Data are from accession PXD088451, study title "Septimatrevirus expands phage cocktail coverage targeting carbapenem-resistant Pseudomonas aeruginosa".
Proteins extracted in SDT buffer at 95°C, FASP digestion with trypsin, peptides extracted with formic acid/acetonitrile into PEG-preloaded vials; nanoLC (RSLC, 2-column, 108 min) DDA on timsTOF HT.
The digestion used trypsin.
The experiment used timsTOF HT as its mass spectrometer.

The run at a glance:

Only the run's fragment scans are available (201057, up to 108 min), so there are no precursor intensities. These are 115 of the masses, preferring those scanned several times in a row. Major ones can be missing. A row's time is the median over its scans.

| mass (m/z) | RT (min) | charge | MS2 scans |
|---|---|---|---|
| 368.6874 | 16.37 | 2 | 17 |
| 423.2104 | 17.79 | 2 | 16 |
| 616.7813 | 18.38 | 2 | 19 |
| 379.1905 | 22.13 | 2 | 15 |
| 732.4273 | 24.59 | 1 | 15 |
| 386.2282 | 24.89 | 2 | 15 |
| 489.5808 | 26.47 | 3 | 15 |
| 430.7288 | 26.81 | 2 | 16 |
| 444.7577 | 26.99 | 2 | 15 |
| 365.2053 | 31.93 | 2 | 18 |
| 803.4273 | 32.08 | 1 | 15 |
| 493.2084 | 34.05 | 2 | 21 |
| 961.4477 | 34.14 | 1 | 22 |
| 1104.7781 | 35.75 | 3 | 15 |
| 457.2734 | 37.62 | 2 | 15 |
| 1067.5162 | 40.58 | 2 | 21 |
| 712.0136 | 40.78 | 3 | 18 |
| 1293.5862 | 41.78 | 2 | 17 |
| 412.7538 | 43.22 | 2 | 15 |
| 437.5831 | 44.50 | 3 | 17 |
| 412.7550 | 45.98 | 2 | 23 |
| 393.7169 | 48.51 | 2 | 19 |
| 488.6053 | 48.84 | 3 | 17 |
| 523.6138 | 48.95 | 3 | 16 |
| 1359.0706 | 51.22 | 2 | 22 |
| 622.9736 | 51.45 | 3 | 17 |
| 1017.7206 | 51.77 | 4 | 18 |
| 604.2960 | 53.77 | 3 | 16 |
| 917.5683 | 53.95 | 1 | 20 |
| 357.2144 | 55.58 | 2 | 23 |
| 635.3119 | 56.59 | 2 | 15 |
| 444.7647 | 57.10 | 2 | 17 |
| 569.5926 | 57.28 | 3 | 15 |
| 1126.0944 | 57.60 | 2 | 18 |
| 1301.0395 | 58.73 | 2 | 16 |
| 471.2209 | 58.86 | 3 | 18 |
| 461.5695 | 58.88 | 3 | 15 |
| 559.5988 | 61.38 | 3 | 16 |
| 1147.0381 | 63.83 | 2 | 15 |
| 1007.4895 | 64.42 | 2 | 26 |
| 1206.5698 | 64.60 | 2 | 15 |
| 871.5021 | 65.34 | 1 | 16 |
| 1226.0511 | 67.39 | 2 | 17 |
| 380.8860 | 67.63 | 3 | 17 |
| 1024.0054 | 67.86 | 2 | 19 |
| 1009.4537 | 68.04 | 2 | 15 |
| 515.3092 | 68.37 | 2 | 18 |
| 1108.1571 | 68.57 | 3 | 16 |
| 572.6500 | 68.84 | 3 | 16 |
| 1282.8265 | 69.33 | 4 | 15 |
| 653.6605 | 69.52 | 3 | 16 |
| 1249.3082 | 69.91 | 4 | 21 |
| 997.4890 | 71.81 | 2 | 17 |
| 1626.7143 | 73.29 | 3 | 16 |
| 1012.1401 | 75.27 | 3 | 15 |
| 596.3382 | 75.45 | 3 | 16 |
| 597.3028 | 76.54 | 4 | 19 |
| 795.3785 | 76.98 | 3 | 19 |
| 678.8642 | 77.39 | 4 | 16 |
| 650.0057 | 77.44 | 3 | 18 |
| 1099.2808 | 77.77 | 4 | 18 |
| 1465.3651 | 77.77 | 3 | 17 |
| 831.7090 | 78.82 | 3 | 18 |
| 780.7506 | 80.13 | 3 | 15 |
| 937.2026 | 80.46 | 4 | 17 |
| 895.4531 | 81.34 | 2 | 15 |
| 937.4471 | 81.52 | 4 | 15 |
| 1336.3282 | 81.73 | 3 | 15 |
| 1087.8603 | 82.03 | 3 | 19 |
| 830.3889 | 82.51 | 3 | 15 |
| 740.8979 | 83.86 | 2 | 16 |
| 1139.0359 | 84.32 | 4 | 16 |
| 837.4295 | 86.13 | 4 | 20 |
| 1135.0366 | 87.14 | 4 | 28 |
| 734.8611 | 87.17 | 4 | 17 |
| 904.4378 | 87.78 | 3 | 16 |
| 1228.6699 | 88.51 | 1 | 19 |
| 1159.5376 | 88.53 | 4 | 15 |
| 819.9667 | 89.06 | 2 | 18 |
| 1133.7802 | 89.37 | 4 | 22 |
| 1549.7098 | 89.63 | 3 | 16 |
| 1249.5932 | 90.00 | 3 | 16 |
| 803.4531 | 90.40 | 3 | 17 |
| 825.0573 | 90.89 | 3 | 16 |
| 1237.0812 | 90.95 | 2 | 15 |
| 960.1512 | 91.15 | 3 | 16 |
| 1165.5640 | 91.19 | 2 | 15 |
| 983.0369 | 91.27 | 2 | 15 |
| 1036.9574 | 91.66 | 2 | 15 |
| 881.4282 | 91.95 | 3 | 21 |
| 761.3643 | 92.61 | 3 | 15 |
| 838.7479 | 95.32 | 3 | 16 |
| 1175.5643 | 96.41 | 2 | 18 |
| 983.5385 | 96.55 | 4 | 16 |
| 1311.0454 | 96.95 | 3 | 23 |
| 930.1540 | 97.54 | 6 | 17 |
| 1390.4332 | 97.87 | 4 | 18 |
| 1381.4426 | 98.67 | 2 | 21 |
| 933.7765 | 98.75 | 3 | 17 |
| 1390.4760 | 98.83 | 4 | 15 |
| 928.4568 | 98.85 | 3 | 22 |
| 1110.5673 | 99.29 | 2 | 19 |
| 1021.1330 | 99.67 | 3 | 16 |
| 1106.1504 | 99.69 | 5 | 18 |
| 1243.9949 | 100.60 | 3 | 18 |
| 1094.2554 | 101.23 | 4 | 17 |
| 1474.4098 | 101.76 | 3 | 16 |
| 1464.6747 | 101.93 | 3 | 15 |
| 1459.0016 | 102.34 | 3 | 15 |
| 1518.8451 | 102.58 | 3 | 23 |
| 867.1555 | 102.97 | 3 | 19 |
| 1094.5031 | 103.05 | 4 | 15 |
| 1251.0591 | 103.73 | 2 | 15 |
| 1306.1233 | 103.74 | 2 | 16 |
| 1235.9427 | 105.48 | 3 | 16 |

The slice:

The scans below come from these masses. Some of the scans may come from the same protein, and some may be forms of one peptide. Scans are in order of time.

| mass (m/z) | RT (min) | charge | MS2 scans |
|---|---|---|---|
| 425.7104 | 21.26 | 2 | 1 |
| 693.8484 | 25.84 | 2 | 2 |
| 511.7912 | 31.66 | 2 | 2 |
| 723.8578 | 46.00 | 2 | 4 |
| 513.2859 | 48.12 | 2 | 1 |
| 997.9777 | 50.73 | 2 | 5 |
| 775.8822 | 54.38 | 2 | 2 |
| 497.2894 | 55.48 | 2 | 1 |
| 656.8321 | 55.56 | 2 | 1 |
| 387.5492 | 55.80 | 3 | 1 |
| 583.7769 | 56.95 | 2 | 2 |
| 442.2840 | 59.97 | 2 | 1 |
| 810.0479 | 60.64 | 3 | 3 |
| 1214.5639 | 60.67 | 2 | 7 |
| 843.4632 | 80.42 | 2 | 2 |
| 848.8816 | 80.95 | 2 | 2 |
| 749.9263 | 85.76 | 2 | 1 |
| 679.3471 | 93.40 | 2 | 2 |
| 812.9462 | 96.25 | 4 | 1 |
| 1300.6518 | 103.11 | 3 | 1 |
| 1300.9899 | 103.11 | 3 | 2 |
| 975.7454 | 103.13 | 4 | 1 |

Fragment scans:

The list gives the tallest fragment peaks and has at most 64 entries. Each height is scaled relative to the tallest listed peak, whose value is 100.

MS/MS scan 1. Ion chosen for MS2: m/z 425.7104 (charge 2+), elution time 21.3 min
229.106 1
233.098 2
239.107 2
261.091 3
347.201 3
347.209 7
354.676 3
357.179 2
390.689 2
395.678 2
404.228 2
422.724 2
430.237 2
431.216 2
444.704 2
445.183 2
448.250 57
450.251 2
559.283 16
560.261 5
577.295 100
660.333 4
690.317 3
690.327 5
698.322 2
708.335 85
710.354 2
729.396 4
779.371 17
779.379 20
Peptide call: AAMETTAR
Probability correct: 0.99
Fragment assignments:
233.098: int(ME-CO)
261.091: int(ME)
347.201: y3
354.676: y6++
430.237: y4-H2O
448.250: y4
559.283: y5-H2O
560.261: y5-NH3
577.295: y5
690.327: y6-H2O
708.335: y6
779.371: y7

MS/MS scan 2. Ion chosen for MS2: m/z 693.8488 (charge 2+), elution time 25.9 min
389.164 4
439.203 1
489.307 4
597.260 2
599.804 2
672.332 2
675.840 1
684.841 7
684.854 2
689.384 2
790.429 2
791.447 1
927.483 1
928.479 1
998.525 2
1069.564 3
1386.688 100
Peptide call: TSEAAHTAELQTK
Probability correct: 0.99
Fragment assignments:
389.164: b4
489.307: y4
597.260: b6
599.804: y11++
684.841: precursor-H2O++
689.384: y6
790.429: y7
927.483: y8
928.479: y8 iso1
998.525: y9
1069.564: y10
1386.688: precursor

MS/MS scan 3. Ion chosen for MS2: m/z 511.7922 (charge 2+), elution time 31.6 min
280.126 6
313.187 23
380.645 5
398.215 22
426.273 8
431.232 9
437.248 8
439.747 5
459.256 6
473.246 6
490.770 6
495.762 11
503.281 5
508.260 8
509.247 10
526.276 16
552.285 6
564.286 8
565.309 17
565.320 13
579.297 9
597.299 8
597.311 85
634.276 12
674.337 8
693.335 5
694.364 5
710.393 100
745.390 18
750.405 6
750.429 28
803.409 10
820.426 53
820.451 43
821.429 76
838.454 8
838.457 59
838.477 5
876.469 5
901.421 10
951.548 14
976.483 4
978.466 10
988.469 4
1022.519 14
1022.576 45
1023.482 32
Peptide call: ALQLAQGGHK
Probability correct: 0.99
Fragment assignments:
313.187: b3
398.215: y4
426.273: b4
503.281: precursor-NH3++
509.247: y5-NH3
526.276: y5
597.311: y6
710.393: y7
821.429: y8-NH3
838.454: y8
876.469: b9
951.548: y9
1022.576: precursor

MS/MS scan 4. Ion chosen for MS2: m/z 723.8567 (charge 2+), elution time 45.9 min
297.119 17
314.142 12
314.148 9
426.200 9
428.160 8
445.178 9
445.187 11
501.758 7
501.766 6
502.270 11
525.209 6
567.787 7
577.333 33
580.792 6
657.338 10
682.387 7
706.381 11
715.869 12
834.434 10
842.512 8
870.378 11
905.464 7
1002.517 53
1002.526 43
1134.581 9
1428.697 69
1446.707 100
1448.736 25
Peptide call: QGQMPAQEPYLGK
Probability correct: 0.99
Fragment assignments:
297.119: b3-NH3
314.148: b3
426.200: int(PAQE)
428.160: b4-NH3
445.187: b4
501.766: y9++
525.209: b5-NH3
577.333: y5
706.381: y6
834.434: y7
870.378: b8
905.464: y8
1002.526: y9
1446.707: precursor

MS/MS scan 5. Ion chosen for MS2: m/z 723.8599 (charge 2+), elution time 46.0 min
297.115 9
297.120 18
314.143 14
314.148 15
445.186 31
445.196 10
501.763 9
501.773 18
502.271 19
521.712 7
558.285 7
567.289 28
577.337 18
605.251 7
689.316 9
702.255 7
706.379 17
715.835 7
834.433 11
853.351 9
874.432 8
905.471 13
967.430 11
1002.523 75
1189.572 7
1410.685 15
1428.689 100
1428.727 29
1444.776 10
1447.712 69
Same precursor as scan 4 and at about the same time. Recurring here: scan 4's b3, b4, y5, y6, y7, y8, y9 and y9++.
Peptide call: QGQMPAQEPYLGK
Probability correct: 0.99
Fragment assignments:
297.120: b3-NH3
314.148: b3
445.186: b4
501.763: y9++
558.285: y10-H2O++
567.289: y10++
577.337: y5
706.379: y6
834.433: y7
853.351: b8-NH3
905.471: y8
967.430: b9
1002.523: y9

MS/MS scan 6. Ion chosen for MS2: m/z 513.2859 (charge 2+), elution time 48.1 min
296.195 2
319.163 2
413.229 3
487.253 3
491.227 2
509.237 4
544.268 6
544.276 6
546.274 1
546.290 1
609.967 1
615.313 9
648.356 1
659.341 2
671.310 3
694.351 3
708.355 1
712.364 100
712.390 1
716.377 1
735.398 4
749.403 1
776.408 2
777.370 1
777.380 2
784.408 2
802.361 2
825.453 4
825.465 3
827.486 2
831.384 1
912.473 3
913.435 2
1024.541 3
Peptide call: LSIPAGPADGK
Probability correct: 0.99
Fragment assignments:
296.195: b3-H2O
319.163: y3
413.229: y9++
487.253: y5
509.237: int(PAGPAD)
544.276: y6
615.313: y7
694.351: y8-H2O
712.364: y8
825.453: y9
912.473: y10

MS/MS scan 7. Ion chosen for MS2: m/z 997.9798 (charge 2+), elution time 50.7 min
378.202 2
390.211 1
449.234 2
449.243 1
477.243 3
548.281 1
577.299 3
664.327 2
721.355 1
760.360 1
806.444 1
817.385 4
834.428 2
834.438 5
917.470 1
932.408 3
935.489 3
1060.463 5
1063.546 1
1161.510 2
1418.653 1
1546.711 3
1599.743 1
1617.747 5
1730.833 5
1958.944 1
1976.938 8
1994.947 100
Peptide call: TYLAQSGLTGADGPDASSAGR
Probability correct: 0.99
Fragment assignments:
378.202: b3
390.211: y4
449.243: b4
477.243: y5
548.281: y6
577.299: b5
664.327: b6
721.355: b7
760.360: y8
806.444: a8
817.385: y9
834.438: b8
917.470: b9-H2O
932.408: y10
935.489: b9
1060.463: y12
1063.546: b11
1161.510: y13
1418.653: y16
1546.711: y17
1599.743: y18-H2O
1617.747: y18
1730.833: y19
1994.947: precursor

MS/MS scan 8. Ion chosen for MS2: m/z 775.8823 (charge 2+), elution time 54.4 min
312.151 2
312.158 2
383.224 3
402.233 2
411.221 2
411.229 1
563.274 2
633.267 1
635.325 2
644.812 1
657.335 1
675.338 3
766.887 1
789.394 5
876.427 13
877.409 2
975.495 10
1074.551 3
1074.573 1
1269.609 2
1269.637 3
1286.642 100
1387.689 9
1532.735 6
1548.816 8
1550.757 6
Peptide call: YTPDVVSNIC[Carbamidomethyl]GTPK
Probability correct: 0.99
Fragment assignments:
312.158: int(PDV)
402.233: y4
411.221: int(PDVV)
657.335: b6-H2O
675.338: b6
766.887: precursor-H2O++
789.394: y7
975.495: y9
1074.551: y10
1269.609: y12-NH3
1286.642: y12
1387.689: y13
1550.757: precursor

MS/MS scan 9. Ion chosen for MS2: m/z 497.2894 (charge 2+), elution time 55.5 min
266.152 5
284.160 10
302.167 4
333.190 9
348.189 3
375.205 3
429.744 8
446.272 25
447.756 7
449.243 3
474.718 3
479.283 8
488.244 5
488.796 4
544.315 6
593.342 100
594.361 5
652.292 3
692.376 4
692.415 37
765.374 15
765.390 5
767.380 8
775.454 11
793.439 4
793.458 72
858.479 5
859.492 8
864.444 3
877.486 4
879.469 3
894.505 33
Peptide call: VTTVFLTGR
Probability correct: 0.99
Fragment assignments:
284.160: b3-H2O
333.190: y3
446.272: y4
447.756: y8++
449.243: int(TTVF)
593.342: y5
692.415: y6
775.454: y7-H2O
793.458: y7
877.486: y8-NH3
894.505: y8

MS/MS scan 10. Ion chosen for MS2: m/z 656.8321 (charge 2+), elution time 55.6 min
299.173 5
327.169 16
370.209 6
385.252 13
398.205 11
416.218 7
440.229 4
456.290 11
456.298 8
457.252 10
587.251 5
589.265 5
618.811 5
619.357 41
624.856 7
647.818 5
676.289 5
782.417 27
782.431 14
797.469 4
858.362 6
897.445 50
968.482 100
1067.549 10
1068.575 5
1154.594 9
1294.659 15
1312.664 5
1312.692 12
Peptide call: SASVADYYAPIR
Probability correct: 0.99
Fragment assignments:
327.169: b4-H2O
385.252: y3
398.205: b5-H2O
416.218: b5
456.290: y4
619.357: y5
647.818: precursor-H2O++
676.289: b7-H2O
782.417: y6
897.445: y7
968.482: y8
1067.549: y9
1154.594: y10

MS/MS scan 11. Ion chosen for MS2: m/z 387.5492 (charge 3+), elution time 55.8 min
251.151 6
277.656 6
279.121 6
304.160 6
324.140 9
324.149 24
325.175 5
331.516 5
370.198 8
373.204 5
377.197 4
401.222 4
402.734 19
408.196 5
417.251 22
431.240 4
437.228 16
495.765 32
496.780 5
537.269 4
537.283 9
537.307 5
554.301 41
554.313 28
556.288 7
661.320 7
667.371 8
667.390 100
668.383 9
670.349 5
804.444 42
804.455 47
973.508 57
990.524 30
Peptide call: GLWHLHLER
Probability correct: 0.99
Fragment assignments:
251.151: int(HL)
277.656: y4++
304.160: y2
402.734: y6++
417.251: y3
437.228: int(LWH)
495.765: y7++
537.283: y4-NH3
554.301: y4
667.390: y5
804.444: y6
973.508: y7-NH3
990.524: y7

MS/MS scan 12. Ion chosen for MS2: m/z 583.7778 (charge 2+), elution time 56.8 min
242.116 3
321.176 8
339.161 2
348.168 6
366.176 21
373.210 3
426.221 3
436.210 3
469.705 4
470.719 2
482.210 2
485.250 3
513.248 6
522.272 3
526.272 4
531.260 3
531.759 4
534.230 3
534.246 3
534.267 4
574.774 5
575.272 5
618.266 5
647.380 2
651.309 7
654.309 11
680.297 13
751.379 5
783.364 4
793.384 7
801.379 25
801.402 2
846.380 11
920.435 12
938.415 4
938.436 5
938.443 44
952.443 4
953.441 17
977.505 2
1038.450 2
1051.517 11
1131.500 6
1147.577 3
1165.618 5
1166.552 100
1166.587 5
Peptide call: DLHFAFDSSK
Probability correct: 0.99
Fragment assignments:
321.176: y3
348.168: b3-H2O
366.176: b3
436.210: y4
485.250: a4
513.248: b4
526.272: y9++
574.774: precursor-H2O++
575.272: precursor-NH3++
654.309: y6
783.364: y7-H2O
801.379: y7
846.380: b7
920.435: y8-H2O
938.436: y8
1051.517: y9
1166.552: precursor

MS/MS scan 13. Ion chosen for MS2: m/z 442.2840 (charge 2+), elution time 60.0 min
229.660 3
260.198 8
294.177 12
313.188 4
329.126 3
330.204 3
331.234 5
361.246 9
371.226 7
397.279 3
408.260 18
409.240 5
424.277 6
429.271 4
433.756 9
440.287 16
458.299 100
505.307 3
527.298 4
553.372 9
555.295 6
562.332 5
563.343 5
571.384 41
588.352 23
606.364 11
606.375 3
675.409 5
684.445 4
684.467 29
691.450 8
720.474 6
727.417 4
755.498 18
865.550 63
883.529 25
Peptide call: QALLPTLK
Probability correct: 0.99
Fragment assignments:
260.198: y2
313.188: b3
361.246: y3
408.260: b4-H2O
440.287: y4-H2O
458.299: y4
553.372: y5-H2O
571.384: y5
606.364: b6-H2O
684.467: y6
755.498: y7

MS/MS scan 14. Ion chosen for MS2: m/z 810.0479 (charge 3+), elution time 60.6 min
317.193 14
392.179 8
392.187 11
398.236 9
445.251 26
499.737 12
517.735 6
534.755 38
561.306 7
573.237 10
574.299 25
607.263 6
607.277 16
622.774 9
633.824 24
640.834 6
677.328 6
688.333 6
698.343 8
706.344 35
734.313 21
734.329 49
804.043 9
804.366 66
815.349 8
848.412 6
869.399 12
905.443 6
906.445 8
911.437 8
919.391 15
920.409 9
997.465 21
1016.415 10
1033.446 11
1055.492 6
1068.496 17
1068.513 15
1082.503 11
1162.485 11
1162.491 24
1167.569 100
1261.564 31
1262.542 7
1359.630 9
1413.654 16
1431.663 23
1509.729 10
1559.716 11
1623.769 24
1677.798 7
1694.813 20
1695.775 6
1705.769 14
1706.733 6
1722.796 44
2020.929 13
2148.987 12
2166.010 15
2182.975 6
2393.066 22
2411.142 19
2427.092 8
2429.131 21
Peptide call: YVESQVYQAVVENNAC[Carbamidomethyl]EQAAR
Probability correct: 0.99
Fragment assignments:
317.193: y3
392.179: b3
445.251: y4
573.237: y10-NH3++
574.299: y5
607.277: b5
622.774: y11-NH3++
688.333: b6-H2O
706.344: b6
734.329: y6
804.043: precursor-H2O+++
804.366: precursor-NH3+++
869.399: b7
911.437: y16++
919.391: y8
997.465: b8
1016.415: y9-NH3
1033.446: y9
1068.496: b9
1162.491: y10
1167.569: b10
1261.564: y11
1413.654: y13-H2O
1431.663: y13
1509.729: b13
1559.716: y14
1623.769: b14
1677.798: b15-NH3
1694.813: b15
1705.769: y15-NH3
1722.796: y15
2148.987: y19-NH3
2166.010: y19
2182.975: b19

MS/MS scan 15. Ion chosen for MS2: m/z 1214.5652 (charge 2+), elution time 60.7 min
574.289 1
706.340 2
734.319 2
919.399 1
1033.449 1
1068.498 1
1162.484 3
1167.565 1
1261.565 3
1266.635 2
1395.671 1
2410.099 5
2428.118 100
Same neutral mass as scan 14, in a different charge state and at about the same time. Recurring here: that scan's b9, b10, y5, y6, y8, y9, y10 and y11.
Peptide call: YVESQVYQAVVENNAC[Carbamidomethyl]EQAAR
Probability correct: 0.90
Fragment assignments:
574.289: y5
706.340: b6
734.319: y6
919.399: y8
1033.449: y9
1068.498: b9
1162.484: y10
1167.565: b10
1261.565: y11
1266.635: b11
1395.671: b12
2428.118: precursor

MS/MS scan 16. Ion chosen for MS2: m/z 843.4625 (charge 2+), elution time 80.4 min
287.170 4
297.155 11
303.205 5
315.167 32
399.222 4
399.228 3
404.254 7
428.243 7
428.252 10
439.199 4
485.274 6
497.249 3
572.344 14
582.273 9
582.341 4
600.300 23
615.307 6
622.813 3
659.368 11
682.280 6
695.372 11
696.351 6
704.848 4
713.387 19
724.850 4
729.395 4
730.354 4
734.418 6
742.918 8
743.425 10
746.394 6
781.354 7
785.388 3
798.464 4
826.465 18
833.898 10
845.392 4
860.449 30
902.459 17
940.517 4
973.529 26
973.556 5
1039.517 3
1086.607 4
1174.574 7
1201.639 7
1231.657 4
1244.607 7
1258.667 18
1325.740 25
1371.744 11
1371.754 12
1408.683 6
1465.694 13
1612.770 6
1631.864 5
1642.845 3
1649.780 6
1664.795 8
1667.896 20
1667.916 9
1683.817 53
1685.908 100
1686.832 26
Peptide call: NSILGDIINSSPATVGK
Probability correct: 0.99
Fragment assignments:
287.170: a3
297.155: b3-H2O
303.205: y3
315.167: b3
399.222: int(ILGD)
404.254: y4
428.252: b4
485.274: b5
572.344: y6
600.300: b6
659.368: y7
695.372: b7-H2O
696.351: b7-NH3
713.387: b7
734.418: y15-NH3++
742.918: y15++
743.425: y15++ iso1
746.394: y8
826.465: b8
860.449: y9
940.517: b9
973.529: y10
1086.607: y11
1201.639: y12
1258.667: y13
1371.744: y14
1685.908: precursor

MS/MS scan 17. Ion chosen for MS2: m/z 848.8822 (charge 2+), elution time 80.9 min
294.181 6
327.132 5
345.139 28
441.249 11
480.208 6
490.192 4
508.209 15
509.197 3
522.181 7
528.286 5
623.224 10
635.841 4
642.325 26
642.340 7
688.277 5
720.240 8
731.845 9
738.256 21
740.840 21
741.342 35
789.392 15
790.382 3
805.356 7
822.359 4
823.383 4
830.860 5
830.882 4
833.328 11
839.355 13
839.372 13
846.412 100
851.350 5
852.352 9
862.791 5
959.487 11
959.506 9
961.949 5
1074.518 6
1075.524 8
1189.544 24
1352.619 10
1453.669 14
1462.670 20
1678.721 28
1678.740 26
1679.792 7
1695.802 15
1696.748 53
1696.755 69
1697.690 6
Peptide call: SEQYDDIGFNSFFK
Probability correct: 0.99
Fragment assignments:
294.181: y2
327.132: b3-H2O
345.139: b3
441.249: y3
480.208: a4
490.192: b4-H2O
508.209: b4
522.181: int(QYDD)
528.286: y4
623.224: b5
642.325: y5
720.240: b6-H2O
731.845: y12-H2O++
738.256: b6
740.840: y12++
741.342: y12++ iso1
789.392: y6
805.356: y13++
833.328: b7-H2O
846.412: y7
851.350: b7
959.506: y8
1074.518: y9
1075.524: y9 iso1
1189.544: y10
1352.619: y11
1462.670: y12-H2O
1696.748: precursor

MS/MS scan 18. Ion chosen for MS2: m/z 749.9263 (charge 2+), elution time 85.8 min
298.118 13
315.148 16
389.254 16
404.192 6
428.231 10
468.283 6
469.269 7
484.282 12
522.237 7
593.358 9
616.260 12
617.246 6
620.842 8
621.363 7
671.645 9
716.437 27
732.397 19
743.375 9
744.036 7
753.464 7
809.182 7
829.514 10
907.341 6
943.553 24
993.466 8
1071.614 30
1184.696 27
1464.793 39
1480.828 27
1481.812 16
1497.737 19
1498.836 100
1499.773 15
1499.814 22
Peptide call: WQLQNLDLVTIR
Probability correct: 0.99
Fragment assignments:
298.118: b2-NH3
315.148: b2
389.254: y3
428.231: b3
716.437: y6
829.514: y7
943.553: y8
1071.614: y9
1184.696: y10
1498.836: precursor

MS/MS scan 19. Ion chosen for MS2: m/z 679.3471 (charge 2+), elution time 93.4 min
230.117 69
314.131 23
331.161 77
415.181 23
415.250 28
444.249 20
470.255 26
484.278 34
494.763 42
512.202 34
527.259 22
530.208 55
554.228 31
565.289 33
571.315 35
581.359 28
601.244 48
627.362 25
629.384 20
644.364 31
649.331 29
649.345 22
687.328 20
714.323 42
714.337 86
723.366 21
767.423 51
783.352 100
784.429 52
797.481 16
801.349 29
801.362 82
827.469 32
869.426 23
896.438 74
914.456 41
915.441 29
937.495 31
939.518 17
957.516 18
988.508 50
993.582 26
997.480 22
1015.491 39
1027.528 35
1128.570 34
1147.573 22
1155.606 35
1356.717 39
Peptide call: DDIGEALSLLTPN
Probability correct: 0.99
Fragment assignments:
230.117: y2
314.131: y3-NH3
331.161: y3
415.181: int(DIGE)
444.249: y4
512.202: b5-H2O
530.208: b5
601.244: b6
644.364: y6
714.337: b7
783.352: b8-H2O
801.362: b8
896.438: b9-H2O
914.456: b9
939.518: y9-H2O
957.516: y9
1027.528: b10
1128.570: b11

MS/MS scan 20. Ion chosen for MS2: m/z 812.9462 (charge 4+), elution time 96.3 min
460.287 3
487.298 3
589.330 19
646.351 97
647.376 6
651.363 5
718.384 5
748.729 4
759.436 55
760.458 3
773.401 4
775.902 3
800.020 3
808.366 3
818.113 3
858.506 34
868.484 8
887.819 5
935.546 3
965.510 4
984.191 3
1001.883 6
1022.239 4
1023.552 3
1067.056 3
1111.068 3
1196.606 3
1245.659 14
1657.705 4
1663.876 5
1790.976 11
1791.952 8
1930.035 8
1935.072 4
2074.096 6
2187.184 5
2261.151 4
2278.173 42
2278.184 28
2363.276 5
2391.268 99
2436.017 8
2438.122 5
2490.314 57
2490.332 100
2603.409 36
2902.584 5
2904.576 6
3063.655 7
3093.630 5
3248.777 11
Peptide call: VSIVGEHIVQGSLDDLKPGEFGIVLGEITAR
Probability correct: 0.90
Fragment assignments:
460.287: y4
589.330: y5
646.351: y6
651.363: b13-H2O++
759.436: y7
858.506: y8
868.484: b25+++
965.510: y18++
1001.883: b29+++
1111.068: b21++
1245.659: b24++
1790.976: b17
1930.035: y18
2074.096: b20
2187.184: y21
2261.151: b22-NH3
2278.173: b22
2363.276: a23
2391.268: b23
2490.332: b24
2603.409: b25
2902.584: b28
3248.777: precursor

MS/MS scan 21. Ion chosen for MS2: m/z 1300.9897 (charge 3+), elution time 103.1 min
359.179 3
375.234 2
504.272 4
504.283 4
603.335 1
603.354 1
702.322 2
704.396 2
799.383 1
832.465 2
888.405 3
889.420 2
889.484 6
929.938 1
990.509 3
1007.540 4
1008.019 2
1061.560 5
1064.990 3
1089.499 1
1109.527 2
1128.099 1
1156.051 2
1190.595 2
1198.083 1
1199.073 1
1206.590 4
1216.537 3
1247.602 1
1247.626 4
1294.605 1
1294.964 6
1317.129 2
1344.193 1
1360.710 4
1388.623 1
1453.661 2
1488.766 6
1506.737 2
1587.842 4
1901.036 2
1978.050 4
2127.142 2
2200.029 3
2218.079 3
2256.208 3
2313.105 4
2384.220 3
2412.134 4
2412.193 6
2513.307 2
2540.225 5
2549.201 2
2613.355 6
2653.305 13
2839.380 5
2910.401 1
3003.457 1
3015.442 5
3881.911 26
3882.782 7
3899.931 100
Peptide call: VQMVNEGMQAQATGAEQINQALVQLGEATGQTVESLR at M+1
Probability correct: 0.99
Fragment assignments:
359.179: b3
375.234: y3
504.272: y4
603.354: y5
704.396: y6
832.465: y7
889.484: y8
990.509: y9
1007.540: y19++
1061.560: y10
1128.099: y21++
1190.595: y11
1216.537: b11
1247.626: y12
1294.964: precursor-NH3+++
1360.710: y13
1388.623: b13
1488.766: y14
1587.842: y15
2127.142: y20
2200.029: b21
2313.105: b22
2384.220: y22
2412.193: b23
2540.225: b24
2613.355: y25
2653.305: b25
2839.380: b27
2910.401: b28
3899.931: precursor

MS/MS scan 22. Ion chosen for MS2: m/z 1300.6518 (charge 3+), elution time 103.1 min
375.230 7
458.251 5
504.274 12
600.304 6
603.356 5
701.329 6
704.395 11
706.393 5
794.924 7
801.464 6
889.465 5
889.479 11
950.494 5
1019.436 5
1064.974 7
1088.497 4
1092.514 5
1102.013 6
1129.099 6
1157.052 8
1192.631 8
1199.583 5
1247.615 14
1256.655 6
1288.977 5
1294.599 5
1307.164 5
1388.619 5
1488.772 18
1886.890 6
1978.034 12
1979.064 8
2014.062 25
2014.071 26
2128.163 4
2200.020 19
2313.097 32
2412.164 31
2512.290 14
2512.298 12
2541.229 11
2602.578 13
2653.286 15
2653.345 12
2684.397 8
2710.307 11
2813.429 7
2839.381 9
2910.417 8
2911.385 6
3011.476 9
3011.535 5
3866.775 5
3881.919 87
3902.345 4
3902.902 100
Peptide call: VQMVNEGMQAQATGAEQINQALVQLGEATGQTVESLR
Probability correct: 0.99
Fragment assignments:
375.230: y3
458.251: b4
504.274: y4
603.356: y5
701.329: b6
704.395: y6
889.479: y8
950.494: y18++
1088.497: b10
1192.631: y22++
1247.615: y12
1256.655: y24++
1307.164: y25++
1388.619: b13
1488.772: y14
1886.890: b18
2014.062: y19
2200.020: b21
2313.097: b22
2412.164: b23
2512.298: y24
2653.286: b25
2684.397: y26
2710.307: b26
2839.381: b27
2910.417: b28
3011.476: b29
3011.535: y29

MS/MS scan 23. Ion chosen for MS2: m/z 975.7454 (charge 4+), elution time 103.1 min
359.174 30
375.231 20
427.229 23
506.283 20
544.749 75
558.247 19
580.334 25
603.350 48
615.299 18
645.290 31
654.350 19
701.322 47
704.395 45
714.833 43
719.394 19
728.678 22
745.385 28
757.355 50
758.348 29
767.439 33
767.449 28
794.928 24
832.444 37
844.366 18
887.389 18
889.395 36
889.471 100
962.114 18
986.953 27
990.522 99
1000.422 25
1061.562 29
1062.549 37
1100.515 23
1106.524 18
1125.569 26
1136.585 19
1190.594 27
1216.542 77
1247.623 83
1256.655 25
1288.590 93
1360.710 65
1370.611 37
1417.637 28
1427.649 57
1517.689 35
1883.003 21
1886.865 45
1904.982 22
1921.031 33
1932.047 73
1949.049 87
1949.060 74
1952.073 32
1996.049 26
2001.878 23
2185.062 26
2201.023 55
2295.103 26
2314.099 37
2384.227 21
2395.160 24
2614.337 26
Same neutral mass as scan 22, at another charge and at about the same time. Recurring here: scan 22's b6, b18, y3, y5, y6, y8, y12 and y24++.
Peptide call: VQMVNEGMQAQATGAEQINQALVQLGEATGQTVESLR
Probability correct: 0.99
Fragment assignments:
359.174: b3
375.231: y3
427.229: int(INQA)
603.350: y5
615.299: y12-H2O++
701.322: b6
704.395: y6
758.348: b7
832.444: y7
889.395: b8
889.471: y8
990.522: y9
1000.422: b9-NH3
1061.562: y10
1190.594: y11
1216.542: b11
1247.623: y12
1256.655: y24++
1360.710: y13
1370.611: b13-H2O
1427.649: b14-H2O
1883.003: y18-NH3
1886.865: b18
1996.049: y19-H2O
2295.103: b22-H2O
2384.227: y22
2395.160: b23-NH3

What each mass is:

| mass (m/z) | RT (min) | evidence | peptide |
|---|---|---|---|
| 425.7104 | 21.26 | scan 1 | AAMETTAR |
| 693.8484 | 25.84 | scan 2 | TSEAAHTAELQTK |
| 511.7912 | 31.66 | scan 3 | ALQLAQGGHK |
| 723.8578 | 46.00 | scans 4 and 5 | QGQMPAQEPYLGK |
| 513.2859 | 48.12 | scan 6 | LSIPAGPADGK |
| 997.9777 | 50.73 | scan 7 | TYLAQSGLTGADGPDASSAGR |
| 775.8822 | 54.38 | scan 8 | YTPDVVSNIC[Carbamidomethyl]GTPK |
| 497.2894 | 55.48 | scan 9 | VTTVFLTGR |
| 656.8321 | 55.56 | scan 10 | SASVADYYAPIR |
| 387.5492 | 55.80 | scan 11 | GLWHLHLER |
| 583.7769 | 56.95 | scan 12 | DLHFAFDSSK |
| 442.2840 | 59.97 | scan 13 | QALLPTLK |
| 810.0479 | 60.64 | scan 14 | YVESQVYQAVVENNAC[Carbamidomethyl]EQAAR |
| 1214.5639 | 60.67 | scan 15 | YVESQVYQAVVENNAC[Carbamidomethyl]EQAAR |
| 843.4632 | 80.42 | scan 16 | NSILGDIINSSPATVGK |
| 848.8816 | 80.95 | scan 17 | SEQYDDIGFNSFFK |
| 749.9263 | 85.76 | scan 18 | WQLQNLDLVTIR |
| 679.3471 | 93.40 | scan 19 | DDIGEALSLLTPN |
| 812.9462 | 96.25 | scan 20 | VSIVGEHIVQGSLDDLKPGEFGIVLGEITAR |
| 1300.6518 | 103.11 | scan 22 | VQMVNEGMQAQATGAEQINQALVQLGEATGQTVESLR |
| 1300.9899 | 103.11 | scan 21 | VQMVNEGMQAQATGAEQINQALVQLGEATGQTVESLR at M+1 |
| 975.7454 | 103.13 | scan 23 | VQMVNEGMQAQATGAEQINQALVQLGEATGQTVESLR |